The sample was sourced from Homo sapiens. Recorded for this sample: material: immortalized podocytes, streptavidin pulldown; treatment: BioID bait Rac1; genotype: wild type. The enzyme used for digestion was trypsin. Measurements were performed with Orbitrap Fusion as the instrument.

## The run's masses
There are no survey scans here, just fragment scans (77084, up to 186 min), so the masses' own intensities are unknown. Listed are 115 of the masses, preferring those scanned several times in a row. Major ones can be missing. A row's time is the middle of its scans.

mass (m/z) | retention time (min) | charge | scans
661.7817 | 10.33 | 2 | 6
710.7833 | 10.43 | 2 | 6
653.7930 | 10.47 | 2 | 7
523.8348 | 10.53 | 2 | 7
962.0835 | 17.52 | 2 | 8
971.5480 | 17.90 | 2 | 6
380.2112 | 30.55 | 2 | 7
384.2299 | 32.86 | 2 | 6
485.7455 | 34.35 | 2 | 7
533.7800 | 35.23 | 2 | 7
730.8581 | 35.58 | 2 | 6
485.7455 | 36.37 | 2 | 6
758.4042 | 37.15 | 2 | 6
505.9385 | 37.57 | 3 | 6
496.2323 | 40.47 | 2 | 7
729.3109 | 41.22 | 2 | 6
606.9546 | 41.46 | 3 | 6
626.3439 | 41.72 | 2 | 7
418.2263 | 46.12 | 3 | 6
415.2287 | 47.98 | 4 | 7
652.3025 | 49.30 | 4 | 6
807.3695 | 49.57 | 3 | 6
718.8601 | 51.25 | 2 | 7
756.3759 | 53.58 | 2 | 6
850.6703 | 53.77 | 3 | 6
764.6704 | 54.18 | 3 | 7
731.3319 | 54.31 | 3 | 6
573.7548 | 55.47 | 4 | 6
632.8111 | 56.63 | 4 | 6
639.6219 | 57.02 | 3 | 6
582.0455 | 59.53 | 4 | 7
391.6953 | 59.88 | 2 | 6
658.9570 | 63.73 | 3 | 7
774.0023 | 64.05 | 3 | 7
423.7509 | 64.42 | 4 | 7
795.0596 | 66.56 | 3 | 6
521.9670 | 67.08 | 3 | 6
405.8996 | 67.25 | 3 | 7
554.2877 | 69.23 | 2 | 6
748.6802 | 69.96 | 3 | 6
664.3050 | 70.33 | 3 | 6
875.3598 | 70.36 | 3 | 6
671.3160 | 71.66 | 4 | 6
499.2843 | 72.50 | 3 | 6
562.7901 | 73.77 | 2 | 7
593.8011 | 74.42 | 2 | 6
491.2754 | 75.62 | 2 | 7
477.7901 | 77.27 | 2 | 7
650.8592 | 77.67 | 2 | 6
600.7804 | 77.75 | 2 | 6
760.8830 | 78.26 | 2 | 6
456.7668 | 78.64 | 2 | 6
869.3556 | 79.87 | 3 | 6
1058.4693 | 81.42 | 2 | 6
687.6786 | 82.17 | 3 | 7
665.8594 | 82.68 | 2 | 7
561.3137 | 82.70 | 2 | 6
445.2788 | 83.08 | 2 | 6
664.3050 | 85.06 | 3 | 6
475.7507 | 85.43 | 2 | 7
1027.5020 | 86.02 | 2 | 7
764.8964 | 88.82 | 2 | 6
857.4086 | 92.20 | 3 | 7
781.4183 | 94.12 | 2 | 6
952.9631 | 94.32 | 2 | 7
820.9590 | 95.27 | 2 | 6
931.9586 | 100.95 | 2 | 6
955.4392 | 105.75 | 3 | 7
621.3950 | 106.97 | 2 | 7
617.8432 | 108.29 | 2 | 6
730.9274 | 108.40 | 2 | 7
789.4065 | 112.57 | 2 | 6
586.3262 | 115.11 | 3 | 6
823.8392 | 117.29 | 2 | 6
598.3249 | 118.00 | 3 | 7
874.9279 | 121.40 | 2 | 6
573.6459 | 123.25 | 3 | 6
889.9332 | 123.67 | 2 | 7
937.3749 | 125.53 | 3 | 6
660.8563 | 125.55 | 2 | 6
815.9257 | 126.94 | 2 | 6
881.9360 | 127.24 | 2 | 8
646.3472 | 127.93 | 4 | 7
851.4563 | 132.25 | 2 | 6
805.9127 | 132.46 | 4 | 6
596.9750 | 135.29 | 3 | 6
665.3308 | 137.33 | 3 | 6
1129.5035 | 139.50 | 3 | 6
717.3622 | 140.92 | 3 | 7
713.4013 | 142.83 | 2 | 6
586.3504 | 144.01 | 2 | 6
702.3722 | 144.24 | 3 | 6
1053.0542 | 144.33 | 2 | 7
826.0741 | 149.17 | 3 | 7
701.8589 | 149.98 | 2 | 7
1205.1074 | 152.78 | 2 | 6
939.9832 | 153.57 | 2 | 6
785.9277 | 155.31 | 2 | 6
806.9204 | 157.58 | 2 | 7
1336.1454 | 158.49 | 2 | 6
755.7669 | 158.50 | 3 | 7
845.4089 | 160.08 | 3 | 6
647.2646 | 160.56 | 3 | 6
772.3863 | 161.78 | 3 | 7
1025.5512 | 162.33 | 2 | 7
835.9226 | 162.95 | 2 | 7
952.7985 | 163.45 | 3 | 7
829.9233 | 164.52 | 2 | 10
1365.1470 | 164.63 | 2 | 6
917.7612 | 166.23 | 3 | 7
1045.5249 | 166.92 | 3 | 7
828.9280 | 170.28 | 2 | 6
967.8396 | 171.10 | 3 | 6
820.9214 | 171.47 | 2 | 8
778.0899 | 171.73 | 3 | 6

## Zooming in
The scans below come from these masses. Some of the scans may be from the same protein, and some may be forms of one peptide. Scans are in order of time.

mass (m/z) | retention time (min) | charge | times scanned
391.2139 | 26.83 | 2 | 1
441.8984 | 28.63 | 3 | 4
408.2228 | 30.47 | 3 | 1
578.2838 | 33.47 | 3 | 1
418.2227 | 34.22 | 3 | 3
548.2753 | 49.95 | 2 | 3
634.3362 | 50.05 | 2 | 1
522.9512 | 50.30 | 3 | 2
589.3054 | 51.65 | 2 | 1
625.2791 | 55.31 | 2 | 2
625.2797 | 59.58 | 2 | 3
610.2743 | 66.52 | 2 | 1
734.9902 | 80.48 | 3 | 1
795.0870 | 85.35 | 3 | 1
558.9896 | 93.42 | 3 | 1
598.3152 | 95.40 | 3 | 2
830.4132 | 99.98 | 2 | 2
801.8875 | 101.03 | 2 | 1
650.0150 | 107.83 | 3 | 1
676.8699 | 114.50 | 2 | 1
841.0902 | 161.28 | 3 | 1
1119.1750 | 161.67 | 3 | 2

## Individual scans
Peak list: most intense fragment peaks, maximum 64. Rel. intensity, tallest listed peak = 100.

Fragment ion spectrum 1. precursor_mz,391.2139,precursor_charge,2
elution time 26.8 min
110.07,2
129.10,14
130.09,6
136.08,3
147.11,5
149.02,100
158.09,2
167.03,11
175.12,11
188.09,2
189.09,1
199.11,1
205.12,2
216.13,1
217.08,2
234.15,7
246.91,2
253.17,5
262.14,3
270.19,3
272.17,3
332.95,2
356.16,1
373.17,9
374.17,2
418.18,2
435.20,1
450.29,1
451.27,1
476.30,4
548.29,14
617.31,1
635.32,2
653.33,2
Explained peaks: y1-H2O at 129.10, y1-NH3 at 130.09, y1 at 147.11, y2-H2O at 216.13, y2 at 234.15, b5 at 548.29, b6-H2O at 617.31, b6 at 635.32, y6 at 653.33
Suggested sequence: KFSQGSK (prob. 0.85)

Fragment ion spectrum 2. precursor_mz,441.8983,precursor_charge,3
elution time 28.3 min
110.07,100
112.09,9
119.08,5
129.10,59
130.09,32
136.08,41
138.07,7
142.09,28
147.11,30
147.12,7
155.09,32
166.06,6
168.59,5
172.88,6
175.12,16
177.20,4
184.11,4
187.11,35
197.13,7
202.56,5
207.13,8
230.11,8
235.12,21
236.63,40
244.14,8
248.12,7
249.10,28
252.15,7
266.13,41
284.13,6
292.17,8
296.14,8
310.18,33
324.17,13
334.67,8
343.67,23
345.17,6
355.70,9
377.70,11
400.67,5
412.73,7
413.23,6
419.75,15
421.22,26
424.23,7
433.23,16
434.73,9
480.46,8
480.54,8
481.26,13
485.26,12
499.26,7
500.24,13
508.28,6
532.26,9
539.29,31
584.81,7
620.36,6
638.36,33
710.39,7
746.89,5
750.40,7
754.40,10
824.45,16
Explained peaks: imm(H) at 110.07, y1-H2O at 129.10, y1-NH3 at 130.09, imm(Y) at 136.08, y1 at 147.11, int(PH-CO) at 207.13, int(TQ) at 230.11, int(PH) at 235.12, b2-H2O at 248.12, b2-NH3 at 249.10, b2 at 266.13, y2-H2O at 292.17, y2 at 310.18, int(HK(+58.01)) at 324.17, b5-H2O 2+ at 334.67, b5 2+ at 343.67, b3-H2O at 345.17, y6 2+ at 412.73, int(PHK(+58.01)) at 421.22, b7-H2O 2+ at 434.73, y7 2+ at 481.26, b8-NH3 2+ at 499.26, b4 at 500.24, y4 at 539.29, y9-H2O 2+ at 584.81, y5 at 638.36, y6 at 824.45
Suggested sequence: HQPHK(+58.01)VTQYK (prob. 0.75)

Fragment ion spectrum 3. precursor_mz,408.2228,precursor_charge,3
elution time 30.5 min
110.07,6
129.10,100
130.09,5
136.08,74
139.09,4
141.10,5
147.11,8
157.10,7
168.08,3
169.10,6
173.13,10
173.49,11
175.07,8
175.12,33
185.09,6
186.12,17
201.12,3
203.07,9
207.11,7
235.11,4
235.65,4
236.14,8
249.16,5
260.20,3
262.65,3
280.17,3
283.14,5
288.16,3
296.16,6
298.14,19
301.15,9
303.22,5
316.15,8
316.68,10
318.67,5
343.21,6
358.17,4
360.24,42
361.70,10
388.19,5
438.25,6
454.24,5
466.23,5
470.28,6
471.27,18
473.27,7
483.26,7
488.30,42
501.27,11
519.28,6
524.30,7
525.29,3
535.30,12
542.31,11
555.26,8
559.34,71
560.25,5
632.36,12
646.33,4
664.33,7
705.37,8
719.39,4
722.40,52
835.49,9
Explained peaks: imm(Y) at 136.08, b2-NH3 at 169.10, int(SL-CO) at 173.13, int(DS-CO) at 175.07, y1 at 175.12, b2 at 186.12, int(SL) at 201.12, int(DS) at 203.07, int(YA-CO) at 207.11, int(YA) at 235.11, y4-NH3 2+ at 236.14, y5 2+ at 280.17, b3-H2O at 283.14, int(DSL-H2O) at 298.14, b3 at 301.15, y2 at 303.22, int(DSL) at 316.15, y3-NH3 at 343.21, y3 at 360.24, y6 2+ at 361.70, b4 at 388.19, y4-H2O at 470.28, y4-NH3 at 471.27, a5 at 473.27, b5-H2O at 483.26, y4 at 488.30, b5 at 501.27, y9 2+ at 519.28, y5-NH3 at 542.31, y5 at 559.34, b6-H2O at 646.33, b6 at 664.33, y6-NH3 at 705.37, y6 at 722.40, y7 at 835.49
Suggested sequence: GKDSLYAQGKR (prob. 0.99)

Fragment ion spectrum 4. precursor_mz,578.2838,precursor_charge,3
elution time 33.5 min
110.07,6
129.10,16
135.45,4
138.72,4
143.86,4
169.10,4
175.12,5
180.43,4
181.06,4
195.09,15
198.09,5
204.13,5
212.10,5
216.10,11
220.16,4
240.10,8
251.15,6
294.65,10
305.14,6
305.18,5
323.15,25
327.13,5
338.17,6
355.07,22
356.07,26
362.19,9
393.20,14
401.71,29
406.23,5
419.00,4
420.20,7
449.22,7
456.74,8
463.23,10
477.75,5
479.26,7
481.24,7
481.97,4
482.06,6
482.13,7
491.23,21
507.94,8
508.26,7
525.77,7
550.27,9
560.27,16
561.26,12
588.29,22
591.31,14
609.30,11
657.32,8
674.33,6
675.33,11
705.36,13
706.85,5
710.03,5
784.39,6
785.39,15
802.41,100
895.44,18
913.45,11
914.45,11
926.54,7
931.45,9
Explained peaks: imm(H) at 110.07, y1-H2O at 129.10, int(PA) at 169.10, b2 at 195.09, int(SQ-H2O) at 198.09, y2 at 204.13, int(PN) at 212.10, int(SQ) at 216.10, b6 2+ at 294.65, b3-H2O at 305.14, y3 at 305.18, b3 at 323.15, b7 2+ at 338.17, b8-H2O 2+ at 393.20, y8 2+ at 401.71, y4 at 406.23, b4 at 420.20, y9-H2O 2+ at 456.74, int(PPASQ) at 481.24, b6 at 588.29, y6 at 591.31, y13 2+ at 657.32, b7 at 675.33, y7 at 705.36, y8-H2O at 784.39, y8-NH3 at 785.39, y8 at 802.41, y9-NH3 at 913.45, y9-NH3 13C at 914.45, b9 at 931.45
Suggested sequence: GHQPPASQQPNANTTGK (prob. 0.99)

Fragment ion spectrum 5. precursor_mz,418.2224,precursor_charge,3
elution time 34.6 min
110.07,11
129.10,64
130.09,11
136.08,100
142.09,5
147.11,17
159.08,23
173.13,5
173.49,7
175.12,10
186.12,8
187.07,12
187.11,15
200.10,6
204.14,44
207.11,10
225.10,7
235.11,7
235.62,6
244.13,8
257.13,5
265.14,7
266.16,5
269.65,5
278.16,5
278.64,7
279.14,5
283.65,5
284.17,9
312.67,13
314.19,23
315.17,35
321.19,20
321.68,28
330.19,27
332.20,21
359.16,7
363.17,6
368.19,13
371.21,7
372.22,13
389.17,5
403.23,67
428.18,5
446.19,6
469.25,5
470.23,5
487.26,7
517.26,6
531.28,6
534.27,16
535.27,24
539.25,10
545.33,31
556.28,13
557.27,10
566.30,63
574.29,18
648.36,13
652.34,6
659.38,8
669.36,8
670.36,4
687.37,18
Explained peaks: y1-H2O at 129.10, y1-NH3 at 130.09, imm(Y) at 136.08, y1 at 147.11, y2-H2O at 186.12, y2-NH3 at 187.11, int(AQ) at 200.10, y2 at 204.14, int(YA-CO) at 207.11, int(YA) at 235.11, b4-NH3 2+ at 235.62, b2 at 244.13, int(AQG) at 257.13, b5-H2O 2+ at 278.64, b5-NH3 2+ at 279.14, y5 2+ at 283.65, y3-H2O at 314.19, y3-NH3 at 315.17, y3 at 332.20, int(YAQ) at 363.17, y4 at 403.23, b4-H2O at 469.25, b4-NH3 at 470.23, b4 at 487.26, b5-H2O at 556.28, b5-NH3 at 557.27, y5 at 566.30, b5 at 574.29, a6 at 659.38, b6-H2O at 669.36, b6 at 687.37
Suggested sequence: K(+58.01)GKDSLYAQGK (prob. 0.55); or KGK(+58.01)DSLYAQGK (prob. 0.20)
The peaks do not settle the modification site.

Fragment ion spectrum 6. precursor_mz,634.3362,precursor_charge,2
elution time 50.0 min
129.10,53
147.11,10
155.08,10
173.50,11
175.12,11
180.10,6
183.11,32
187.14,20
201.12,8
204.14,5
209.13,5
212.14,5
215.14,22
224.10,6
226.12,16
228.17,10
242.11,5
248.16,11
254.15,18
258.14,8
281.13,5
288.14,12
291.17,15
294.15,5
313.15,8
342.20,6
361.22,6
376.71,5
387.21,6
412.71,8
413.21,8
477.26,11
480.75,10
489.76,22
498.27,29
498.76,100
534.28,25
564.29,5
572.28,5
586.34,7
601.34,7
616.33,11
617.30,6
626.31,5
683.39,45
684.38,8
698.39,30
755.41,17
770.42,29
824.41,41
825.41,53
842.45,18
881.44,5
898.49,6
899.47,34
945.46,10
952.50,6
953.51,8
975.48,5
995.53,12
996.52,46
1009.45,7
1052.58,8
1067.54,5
Explained peaks: y1-H2O at 129.10, y1 at 147.11, int(PG) at 155.08, b2-H2O at 183.11, b2 at 201.12, y2 at 204.14, int(PGS-H2O) at 224.10, int(APG) at 226.12, int(PGS) at 242.11, b3-H2O at 254.15, y3 at 291.17, int(APGS) at 313.15, y10-NH3 2+ at 413.21, y12-H2O 2+ at 489.76, y12 2+ at 498.76, y13 2+ at 534.28, y7 at 601.34, y8 at 698.39, y9 at 755.41, y10-NH3 at 825.41, y10 at 842.45, y11 at 899.47, y12 at 996.52
Suggested sequence: VTAPGSGPPAAASGK (prob. 0.99)

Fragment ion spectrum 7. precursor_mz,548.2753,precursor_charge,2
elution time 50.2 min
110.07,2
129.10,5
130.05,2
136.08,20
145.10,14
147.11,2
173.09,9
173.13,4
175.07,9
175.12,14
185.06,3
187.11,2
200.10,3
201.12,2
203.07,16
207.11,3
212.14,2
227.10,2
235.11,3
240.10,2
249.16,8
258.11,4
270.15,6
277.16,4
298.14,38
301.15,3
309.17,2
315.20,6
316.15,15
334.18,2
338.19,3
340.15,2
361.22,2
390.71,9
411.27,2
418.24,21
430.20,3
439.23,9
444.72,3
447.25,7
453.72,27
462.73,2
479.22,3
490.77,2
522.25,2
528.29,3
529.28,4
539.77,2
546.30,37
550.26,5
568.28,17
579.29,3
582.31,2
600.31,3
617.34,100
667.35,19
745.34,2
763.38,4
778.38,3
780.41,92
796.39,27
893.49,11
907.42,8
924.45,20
Explained peaks: imm(Y) at 136.08, int(SL-CO) at 173.13, a2 at 175.07, y1 at 175.12, b2-H2O at 185.06, int(AQ) at 200.10, int(SL) at 201.12, b2 at 203.07, int(YA-CO) at 207.11, int(YA) at 235.11, int(LY-CO) at 249.16, int(LY) at 277.16, b3-H2O at 298.14, y5 2+ at 309.17, b3 at 316.15, y2 at 361.22, y6 2+ at 390.71, y3 at 418.24, y7 2+ at 447.25, b4 at 479.22, y8 2+ at 490.77, y4-H2O at 528.29, y4-NH3 at 529.28, p-NH3 2+ at 539.77, y4 at 546.30, y5-NH3 at 600.31, y5 at 617.34, y6-NH3 at 763.38, y6 at 780.41, y7 at 893.49
Suggested sequence: DSLYAQGK(+58.01)R (prob. 0.75)

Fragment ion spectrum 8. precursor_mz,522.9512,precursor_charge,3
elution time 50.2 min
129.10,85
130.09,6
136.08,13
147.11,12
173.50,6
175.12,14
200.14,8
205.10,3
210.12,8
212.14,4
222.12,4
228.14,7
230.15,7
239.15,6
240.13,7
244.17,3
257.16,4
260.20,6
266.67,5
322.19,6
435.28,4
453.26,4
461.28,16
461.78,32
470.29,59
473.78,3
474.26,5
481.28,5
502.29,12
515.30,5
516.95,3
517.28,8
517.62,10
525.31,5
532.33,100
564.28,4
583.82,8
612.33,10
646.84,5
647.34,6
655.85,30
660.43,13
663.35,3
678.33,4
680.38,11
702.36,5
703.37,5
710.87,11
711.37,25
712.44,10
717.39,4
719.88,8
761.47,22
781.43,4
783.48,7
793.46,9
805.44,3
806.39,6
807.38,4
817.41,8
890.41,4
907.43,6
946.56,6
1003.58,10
Explained peaks: imm(Y) at 136.08, y1 at 175.12, int(TK-H2O) at 212.14, int(TK) at 230.15, b2-H2O at 239.15, b2-NH3 at 240.13, b2 at 257.16, y4 2+ at 266.67, y2 at 322.19, y3 at 435.28, y8 2+ at 473.78, y9 2+ at 502.29, y4-NH3 at 515.30, p-H2O 3+ at 516.95, p-NH3 3+ at 517.28, p-NH3 3+ 13C at 517.62, y4 at 532.33, b5 at 564.28, y10 2+ at 583.82, y11 2+ at 612.33, y12-H2O 2+ at 646.84, y12-NH3 2+ at 647.34, y12 2+ at 655.85, y5 at 660.43, b7 at 678.33, y13-H2O 2+ at 710.87, y13-NH3 2+ at 711.37, y13 2+ at 719.88, y6 at 761.47, b8 at 806.39, b9-NH3 at 890.41, b9 at 907.43, y8 at 946.56, y9 at 1003.58
Suggested sequence: KQSGYGGQTKPIFR (prob. 0.99)

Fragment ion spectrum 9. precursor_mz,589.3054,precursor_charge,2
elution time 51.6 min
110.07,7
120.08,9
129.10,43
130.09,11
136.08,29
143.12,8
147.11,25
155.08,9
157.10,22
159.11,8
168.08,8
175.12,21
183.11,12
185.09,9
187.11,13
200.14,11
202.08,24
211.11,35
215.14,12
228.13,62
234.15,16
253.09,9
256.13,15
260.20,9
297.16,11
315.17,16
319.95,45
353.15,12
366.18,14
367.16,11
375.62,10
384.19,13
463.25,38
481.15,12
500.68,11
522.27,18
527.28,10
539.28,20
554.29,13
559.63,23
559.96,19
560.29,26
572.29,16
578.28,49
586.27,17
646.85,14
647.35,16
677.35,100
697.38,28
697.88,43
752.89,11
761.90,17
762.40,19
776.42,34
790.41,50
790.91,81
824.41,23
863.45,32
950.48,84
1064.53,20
Explained peaks: y1-H2O at 129.10, y1-NH3 at 130.09, y1 at 147.11, a2 at 200.14, b2-NH3 at 211.11, b2 at 228.13, y2 at 234.15, b3-H2O at 297.16, b3 at 315.17, b4-H2O at 384.19, y4 at 463.25, y5 at 578.28, y6 at 677.35, y7 at 776.42, y8 at 863.45, y9 at 950.48, y10 at 1064.53
Suggested sequence: LNSSVVDTQSK (prob. 0.99)

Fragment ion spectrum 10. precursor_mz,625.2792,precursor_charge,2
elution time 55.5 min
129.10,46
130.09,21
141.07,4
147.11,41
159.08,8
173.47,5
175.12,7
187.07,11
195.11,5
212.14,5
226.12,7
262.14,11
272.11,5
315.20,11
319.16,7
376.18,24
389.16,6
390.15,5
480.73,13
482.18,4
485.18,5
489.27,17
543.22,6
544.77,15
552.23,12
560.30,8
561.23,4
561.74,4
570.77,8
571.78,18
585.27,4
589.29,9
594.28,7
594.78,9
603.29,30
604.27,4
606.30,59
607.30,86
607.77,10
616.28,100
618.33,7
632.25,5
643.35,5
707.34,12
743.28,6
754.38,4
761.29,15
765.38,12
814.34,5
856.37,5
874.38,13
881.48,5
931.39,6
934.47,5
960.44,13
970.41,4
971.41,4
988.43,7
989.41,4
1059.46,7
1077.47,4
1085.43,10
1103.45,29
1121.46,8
Explained peaks: no assignments
Suggested sequence: no reliable match

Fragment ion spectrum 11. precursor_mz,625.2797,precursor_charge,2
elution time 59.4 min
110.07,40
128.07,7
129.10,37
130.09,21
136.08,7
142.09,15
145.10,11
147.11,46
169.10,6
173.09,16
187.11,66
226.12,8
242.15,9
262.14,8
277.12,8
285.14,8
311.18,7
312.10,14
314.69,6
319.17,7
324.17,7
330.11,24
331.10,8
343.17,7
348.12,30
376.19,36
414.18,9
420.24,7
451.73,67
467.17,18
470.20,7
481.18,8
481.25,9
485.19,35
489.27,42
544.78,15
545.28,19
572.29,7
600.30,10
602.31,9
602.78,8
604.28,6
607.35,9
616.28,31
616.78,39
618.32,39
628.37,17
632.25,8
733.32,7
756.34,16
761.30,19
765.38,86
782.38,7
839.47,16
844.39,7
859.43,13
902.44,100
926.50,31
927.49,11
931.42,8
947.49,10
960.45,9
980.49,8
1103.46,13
Explained peaks: imm(H) at 110.07, y1-H2O at 129.10, y1-NH3 at 130.09, y1 at 147.11, y2 at 262.14, int(FE) at 277.12, int(HF) at 285.14, y3 at 319.17, int(K(+58.01)H) at 324.17, b2-H2O at 330.11, b2-NH3 at 331.10, int(LGGD) at 343.17, b2 at 348.12, y4 at 376.19, int(HFE) at 414.18, y8 2+ at 451.73, b3-H2O at 467.17, b3 at 485.19, y5 at 489.27, y9 2+ at 544.78, y9 2+ 13C at 545.28, y6-H2O at 600.30, p-H2O 2+ at 616.28, p-H2O 2+ 13C at 616.78, y6 at 618.32, b4 at 632.25, b5 at 761.30, y7 at 765.38, y8 at 902.44, b9 at 1103.46
Suggested sequence: C(+58.01)K(+58.01)HFELGGDK (prob. 0.75)

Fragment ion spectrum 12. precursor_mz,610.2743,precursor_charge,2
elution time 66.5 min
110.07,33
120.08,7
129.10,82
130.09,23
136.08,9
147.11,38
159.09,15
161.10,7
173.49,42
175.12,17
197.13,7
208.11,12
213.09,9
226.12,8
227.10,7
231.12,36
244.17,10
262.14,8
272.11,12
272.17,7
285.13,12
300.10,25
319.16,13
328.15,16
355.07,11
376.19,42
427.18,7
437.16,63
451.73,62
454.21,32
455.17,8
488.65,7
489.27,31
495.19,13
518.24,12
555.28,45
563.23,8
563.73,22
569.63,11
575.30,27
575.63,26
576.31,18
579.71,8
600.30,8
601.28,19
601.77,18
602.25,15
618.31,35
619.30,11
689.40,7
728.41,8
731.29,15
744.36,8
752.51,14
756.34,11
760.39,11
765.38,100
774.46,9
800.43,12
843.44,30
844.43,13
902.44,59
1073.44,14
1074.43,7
Explained peaks: imm(H) at 110.07, imm(F) at 120.08, y1-H2O at 129.10, y1-NH3 at 130.09, y1 at 147.11, y2 at 262.14, int(HF) at 285.13, b2-H2O at 300.10, y3 at 319.16, y4 at 376.19, a3 at 427.18, b3-H2O at 437.16, y8 2+ at 451.73, y5 at 489.27, y6-H2O at 600.30, p-H2O 2+ at 601.28, p-NH3 2+ at 601.77, b4 at 602.25, y6 at 618.31, b5 at 731.29, y7 at 765.38, y8 at 902.44, b9 at 1073.44
Suggested sequence: (+27.99)-C(+58.01)KHFELGGDK (prob. 0.75); or C(+58.01)K(+27.99)HFELGGDK (prob. 0.10)
The peaks do not settle the modification site.

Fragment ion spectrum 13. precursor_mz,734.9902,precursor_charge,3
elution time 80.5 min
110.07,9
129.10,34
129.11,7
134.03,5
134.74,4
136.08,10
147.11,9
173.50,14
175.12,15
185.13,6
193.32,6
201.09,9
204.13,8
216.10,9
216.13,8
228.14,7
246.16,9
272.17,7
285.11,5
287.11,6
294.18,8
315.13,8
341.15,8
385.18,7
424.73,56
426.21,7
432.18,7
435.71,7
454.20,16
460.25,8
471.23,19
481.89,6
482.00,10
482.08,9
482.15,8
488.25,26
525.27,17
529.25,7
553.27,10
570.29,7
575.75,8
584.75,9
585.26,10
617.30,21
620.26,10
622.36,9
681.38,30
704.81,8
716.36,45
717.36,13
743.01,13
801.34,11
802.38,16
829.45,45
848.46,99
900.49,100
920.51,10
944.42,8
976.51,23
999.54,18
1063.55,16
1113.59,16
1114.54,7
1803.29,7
Explained peaks: no assignments
Suggested sequence: no reliable match

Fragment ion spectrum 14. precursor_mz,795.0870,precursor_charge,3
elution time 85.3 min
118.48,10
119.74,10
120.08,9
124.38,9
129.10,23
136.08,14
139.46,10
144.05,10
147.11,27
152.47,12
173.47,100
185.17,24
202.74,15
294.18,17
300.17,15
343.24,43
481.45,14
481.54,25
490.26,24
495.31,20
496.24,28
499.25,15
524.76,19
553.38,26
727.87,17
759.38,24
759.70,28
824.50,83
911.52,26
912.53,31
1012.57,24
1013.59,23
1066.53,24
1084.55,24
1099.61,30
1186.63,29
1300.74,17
Explained peaks: y1-H2O at 129.10, y1 at 147.11, y3 at 343.24, b10-H2O 2+ at 490.26, b5 at 495.31, b10 2+ at 499.25, y5 at 553.38, b15-H2O 2+ at 727.87, y8 at 824.50, y9 at 911.52, y10 at 1012.57, b11-H2O at 1066.53, b11 at 1084.55, y11 at 1099.61, y12 at 1186.63
Suggested sequence: GRPALASQESSLSSTSPSSPLPVK (prob. 0.90)

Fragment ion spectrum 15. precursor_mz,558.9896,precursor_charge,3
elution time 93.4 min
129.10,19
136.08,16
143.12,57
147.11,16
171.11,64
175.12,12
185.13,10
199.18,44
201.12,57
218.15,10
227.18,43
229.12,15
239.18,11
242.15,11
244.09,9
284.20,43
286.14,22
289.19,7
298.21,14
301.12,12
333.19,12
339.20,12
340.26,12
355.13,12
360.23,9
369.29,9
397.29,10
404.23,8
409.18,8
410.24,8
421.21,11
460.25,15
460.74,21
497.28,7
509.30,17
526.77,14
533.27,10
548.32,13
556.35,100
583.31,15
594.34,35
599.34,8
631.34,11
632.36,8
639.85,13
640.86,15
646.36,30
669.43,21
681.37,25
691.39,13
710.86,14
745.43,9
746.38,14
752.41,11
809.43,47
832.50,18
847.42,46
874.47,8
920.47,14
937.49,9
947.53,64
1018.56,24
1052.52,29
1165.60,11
Explained peaks: y1-H2O at 129.10, a2 at 143.12, y1 at 147.11, b2 at 171.11, int(AL) at 185.13, int(LL-CO) at 199.18, y2-NH3 at 201.12, y2 at 218.15, int(LL) at 227.18, int(LD) at 229.12, int(DQ) at 244.09, b3 at 284.20, y3 at 289.19, int(ALL) at 298.21, int(DQG) at 301.12, int(LLL) at 340.26, y4 at 360.23, a4 at 369.29, b4 at 397.29, y10-H2O 2+ at 460.25, y10-NH3 2+ at 460.74, y5 at 497.28, y11 2+ at 526.77, y12 2+ at 583.31, y6 at 594.34, y13-NH3 2+ at 631.34, y13 2+ at 639.85, y7 at 681.37, y8 at 752.41, y9 at 809.43, y10-NH3 at 920.47, y10 at 937.49, y11 at 1052.52, y12 at 1165.60
Suggested sequence: VALLLLDQGASPHAAAK (prob. 0.99)

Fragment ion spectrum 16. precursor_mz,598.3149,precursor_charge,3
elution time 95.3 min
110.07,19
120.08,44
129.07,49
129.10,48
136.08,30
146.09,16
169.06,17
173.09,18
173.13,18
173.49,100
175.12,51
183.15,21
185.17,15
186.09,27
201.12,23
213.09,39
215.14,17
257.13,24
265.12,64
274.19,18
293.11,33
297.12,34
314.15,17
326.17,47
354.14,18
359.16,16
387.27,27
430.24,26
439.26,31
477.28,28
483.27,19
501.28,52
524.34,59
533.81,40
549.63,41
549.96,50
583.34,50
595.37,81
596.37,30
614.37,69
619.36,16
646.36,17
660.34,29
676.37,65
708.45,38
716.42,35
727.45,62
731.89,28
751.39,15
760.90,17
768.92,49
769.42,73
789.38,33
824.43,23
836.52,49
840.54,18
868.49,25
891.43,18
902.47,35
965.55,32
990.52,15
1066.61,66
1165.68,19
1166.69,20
Explained peaks: imm(H) at 110.07, b2 at 129.07, y1 at 175.12, b3 at 257.13, y2 at 274.19, b4-NH3 at 297.12, b4 at 314.15, int(TEQ) at 359.16, y3 at 387.27, y4 at 524.34, y9 2+ at 533.81, y10 2+ at 583.34, y5 at 595.37, y12 2+ at 676.37, y6 at 708.45, y13-NH3 2+ at 731.89, y14 2+ at 768.92, y14 2+ 13C at 769.42, y15-NH3 2+ at 824.43, y7 at 836.52, y8 at 965.55, y9 at 1066.61, y10 at 1165.68, y10 13C at 1166.69
Suggested sequence: GAQGQGEVTEQLAHLVR (prob. 0.99)
Likely co-fragmented peptide: AAPDILIATPGR (2+), giving y4 at 430.24, y5 at 501.28, y6 at 614.37, y7 at 727.45, y8 at 840.54

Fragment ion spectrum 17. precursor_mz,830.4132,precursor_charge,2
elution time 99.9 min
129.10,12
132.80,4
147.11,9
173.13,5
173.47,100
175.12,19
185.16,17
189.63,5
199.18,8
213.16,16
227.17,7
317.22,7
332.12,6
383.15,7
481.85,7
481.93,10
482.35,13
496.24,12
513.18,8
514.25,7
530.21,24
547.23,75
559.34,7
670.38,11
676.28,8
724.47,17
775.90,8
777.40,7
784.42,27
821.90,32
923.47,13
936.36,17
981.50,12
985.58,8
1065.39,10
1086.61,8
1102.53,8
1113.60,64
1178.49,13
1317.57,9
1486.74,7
Explained peaks: y1 at 175.12, a2 at 185.16, b2 at 213.16, b4 at 482.35, y4-NH3 at 530.21, y4 at 547.23, y5 at 676.28, b6 at 724.47, p-NH3 2+ at 821.90, y7 at 936.36, y8 at 1065.39, b9 at 1113.60, y9 at 1178.49, y10-NH3 at 1317.57
Suggested sequence: IVLRLEC(+58.01)VEPNC(+58.01)R (prob. 0.99)

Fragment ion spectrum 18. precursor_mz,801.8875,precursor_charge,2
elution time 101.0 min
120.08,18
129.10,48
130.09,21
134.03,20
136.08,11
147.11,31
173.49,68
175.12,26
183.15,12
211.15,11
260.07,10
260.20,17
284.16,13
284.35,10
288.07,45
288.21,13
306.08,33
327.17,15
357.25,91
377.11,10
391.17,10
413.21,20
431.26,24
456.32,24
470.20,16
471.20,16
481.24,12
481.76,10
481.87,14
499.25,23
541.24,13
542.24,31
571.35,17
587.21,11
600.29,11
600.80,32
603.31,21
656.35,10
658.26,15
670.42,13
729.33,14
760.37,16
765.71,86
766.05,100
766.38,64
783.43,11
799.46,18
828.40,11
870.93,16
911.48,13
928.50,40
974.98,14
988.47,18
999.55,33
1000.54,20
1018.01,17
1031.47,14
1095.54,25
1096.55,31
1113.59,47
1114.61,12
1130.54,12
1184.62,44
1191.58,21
Explained peaks: y1-H2O at 129.10, y1-NH3 at 130.09, y1 at 147.11, y2 at 260.20, b3-H2O at 288.07, b3 at 306.08, y3 at 357.25, y4 at 456.32, y5 at 571.35, b6-NH3 at 587.21, b7-NH3 at 658.26, y6 at 670.42, y7 at 799.46, y8-NH3 at 911.48, y8 at 928.50, y9 at 999.55, y10-NH3 at 1096.55, y10 at 1113.59, y11 at 1184.62
Suggested sequence: GSC(+58.01)IANAEEVDVPIK (prob. 0.99)

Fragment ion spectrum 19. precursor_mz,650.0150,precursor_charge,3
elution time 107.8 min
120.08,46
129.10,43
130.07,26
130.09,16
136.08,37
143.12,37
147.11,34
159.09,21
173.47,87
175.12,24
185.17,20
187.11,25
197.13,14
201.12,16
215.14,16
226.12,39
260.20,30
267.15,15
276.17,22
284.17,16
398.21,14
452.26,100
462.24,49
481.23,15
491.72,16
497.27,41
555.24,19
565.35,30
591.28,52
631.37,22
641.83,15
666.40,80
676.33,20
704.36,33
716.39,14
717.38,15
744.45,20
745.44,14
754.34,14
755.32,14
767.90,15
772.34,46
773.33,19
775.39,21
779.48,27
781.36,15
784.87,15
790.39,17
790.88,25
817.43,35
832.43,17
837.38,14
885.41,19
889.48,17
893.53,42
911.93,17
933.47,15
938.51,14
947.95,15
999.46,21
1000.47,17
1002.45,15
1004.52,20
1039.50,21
Explained peaks: y1-H2O at 129.10, y1-NH3 at 130.09, a2 at 143.12, y1 at 147.11, y2-NH3 at 267.15, y2 at 284.17, int(PQTA) at 398.21, y4 at 452.26, b5 at 497.27, y5 at 565.35, y6 at 666.40, y13-H2O 2+ at 717.38, y7 at 779.48, y15-NH3 2+ at 832.43, y16 2+ at 889.48, y8 at 893.53
Suggested sequence: GLPQTAVC(+58.01)NLNITLPAHK (prob. 0.99)

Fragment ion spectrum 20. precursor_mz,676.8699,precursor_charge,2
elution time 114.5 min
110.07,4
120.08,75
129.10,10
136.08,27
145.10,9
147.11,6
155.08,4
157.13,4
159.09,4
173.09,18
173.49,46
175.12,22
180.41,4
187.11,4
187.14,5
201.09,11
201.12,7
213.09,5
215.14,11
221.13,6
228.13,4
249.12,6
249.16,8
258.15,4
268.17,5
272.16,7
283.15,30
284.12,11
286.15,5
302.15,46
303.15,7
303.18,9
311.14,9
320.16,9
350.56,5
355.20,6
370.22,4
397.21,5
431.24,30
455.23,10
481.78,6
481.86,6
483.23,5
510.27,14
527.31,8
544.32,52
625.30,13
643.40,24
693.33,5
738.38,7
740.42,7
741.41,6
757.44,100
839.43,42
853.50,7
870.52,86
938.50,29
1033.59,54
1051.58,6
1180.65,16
Explained peaks: imm(F) at 120.08, imm(Y) at 136.08, a2 at 145.10, b2-H2O at 155.08, b2 at 173.09, y1 at 175.12, int(TF-CO) at 221.13, int(TF) at 249.12, int(FY-CO) at 283.15, y2-NH3 at 286.15, b3-H2O at 302.15, y2 at 303.18, int(FY) at 311.14, b3 at 320.16, y3 at 431.24, a4 at 455.23, b4 at 483.23, y4 at 544.32, y5 at 643.40, b6-NH3 at 693.33, y6 at 757.44, y7 at 870.52, y8 at 1033.59, y9 at 1180.65
Suggested sequence: ATFYLNVLQQR (prob. 0.99)
Likely co-fragmented peptide: AETLVTLDFTSR (2+), giving b2 at 201.09, y5 at 625.30, y6 at 738.38, y7 at 839.43, y8 at 938.50, y9 at 1051.58

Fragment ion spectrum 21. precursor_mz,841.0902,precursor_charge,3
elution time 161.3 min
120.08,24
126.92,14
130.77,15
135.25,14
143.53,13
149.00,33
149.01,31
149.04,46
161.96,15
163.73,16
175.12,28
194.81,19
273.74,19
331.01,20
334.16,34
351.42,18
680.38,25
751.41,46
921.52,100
Explained peaks: imm(F) at 120.08, y1 at 175.12, b2 at 334.16, y5 at 680.38, y6 at 751.41, y8 at 921.52
Suggested sequence: FWLADC(+58.01)HQVLETVGLATQLYR (prob. 0.90)

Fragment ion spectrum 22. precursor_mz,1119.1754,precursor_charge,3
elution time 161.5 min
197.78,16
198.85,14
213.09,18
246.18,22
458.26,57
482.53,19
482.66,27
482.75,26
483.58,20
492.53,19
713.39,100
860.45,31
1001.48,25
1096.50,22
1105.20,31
Explained peaks: int(PD) at 213.09, y2 at 246.18, y4 at 458.26, y7 at 713.39, y8 at 860.45
Suggested sequence: IGFPETTEEELEEIASENSDC(+58.01)IFPSAPDVK via the M+1 peak (prob. 0.60)

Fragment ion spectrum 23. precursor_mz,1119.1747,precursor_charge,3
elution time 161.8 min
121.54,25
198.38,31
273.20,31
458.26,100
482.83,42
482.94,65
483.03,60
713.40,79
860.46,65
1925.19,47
Explained peaks: y4 at 458.26, y7 at 713.40, y8 at 860.46
Suggested sequence: IGFPETTEEELEEIASENSDC(+58.01)IFPSAPDVK via the M+1 peak (prob. 0.60)

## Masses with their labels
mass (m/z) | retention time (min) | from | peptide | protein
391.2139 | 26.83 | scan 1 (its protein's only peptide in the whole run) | KFSQGSK | KIAA1210 (rests on one peptide)
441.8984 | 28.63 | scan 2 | HQPHK(+58.01)VTQYK (uncertain) | RPL36A (or a close relative), if the peptide is right
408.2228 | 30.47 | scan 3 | GKDSLYAQGKR | RPL36A
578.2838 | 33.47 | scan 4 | GHQPPASQQPNANTTGK | USP31
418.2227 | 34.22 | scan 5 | K(+58.01)GKDSLYAQGK (uncertain) | RPL36A, if the peptide is right
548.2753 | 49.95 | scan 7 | DSLYAQGK(+58.01)R (uncertain) | RPL36A, if the peptide is right
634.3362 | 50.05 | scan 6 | VTAPGSGPPAAASGK | USP31
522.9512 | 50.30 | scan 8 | KQSGYGGQTKPIFR | RPL36A (or a close relative)
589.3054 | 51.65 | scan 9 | LNSSVVDTQSK | USP31
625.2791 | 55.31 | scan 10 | not assigned | -
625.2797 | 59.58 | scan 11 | C(+58.01)K(+58.01)HFELGGDK (uncertain) | RPL36A (or a close relative), if the peptide is right
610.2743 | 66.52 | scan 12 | (+27.99)-C(+58.01)KHFELGGDK (site uncertain) | RPL36A (or a close relative)
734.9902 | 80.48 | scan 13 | not assigned | -
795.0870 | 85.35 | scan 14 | GRPALASQESSLSSTSPSSPLPVK | USP31
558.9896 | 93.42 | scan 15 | VALLLLDQGASPHAAAK | ANK3
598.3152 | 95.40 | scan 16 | GAQGQGEVTEQLAHLVR | USP31
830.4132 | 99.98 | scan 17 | IVLRLEC(+58.01)VEPNC(+58.01)R | RPL36A (or a close relative)
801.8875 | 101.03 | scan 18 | GSC(+58.01)IANAEEVDVPIK | EPHB2
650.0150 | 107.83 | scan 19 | GLPQTAVC(+58.01)NLNITLPAHK | ANK3
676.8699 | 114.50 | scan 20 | ATFYLNVLQQR | COPG2
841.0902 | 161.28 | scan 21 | FWLADC(+58.01)HQVLETVGLATQLYR | ANK3
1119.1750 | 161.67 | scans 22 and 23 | IGFPETTEEELEEIASENSDC(+58.01)IFPSAPDVK via the M+1 peak (uncertain) | STRAP, if the peptide is right

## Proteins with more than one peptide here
- Scans 3, 8, 12 and 17: 4 peptides of Large ribosomal subunit protein eL42 (RPL36A, P83881). These scans cover residues 29-39, 44-57, 66-78 and 88-97 of its 106 residues. 3 of the peptides could also come from a close relative. Scans 2, 5, 7 and 11 may belong here too.
- Scans 4, 6, 9, 14 and 16: 5 peptides of Ubiquitin carboxyl-terminal hydrolase 31 (USP31, Q70CQ4). These scans cover residues 4-18, 179-195, 958-968, 1042-1065 and 1274-1290 of its 1352 residues.
- Scans 15, 19 and 21: 3 peptides of Ankyrin-3 (ANK3, Q12955). These scans cover residues 613-629, 1283-1303 and 1423-1440 of its 4377 residues.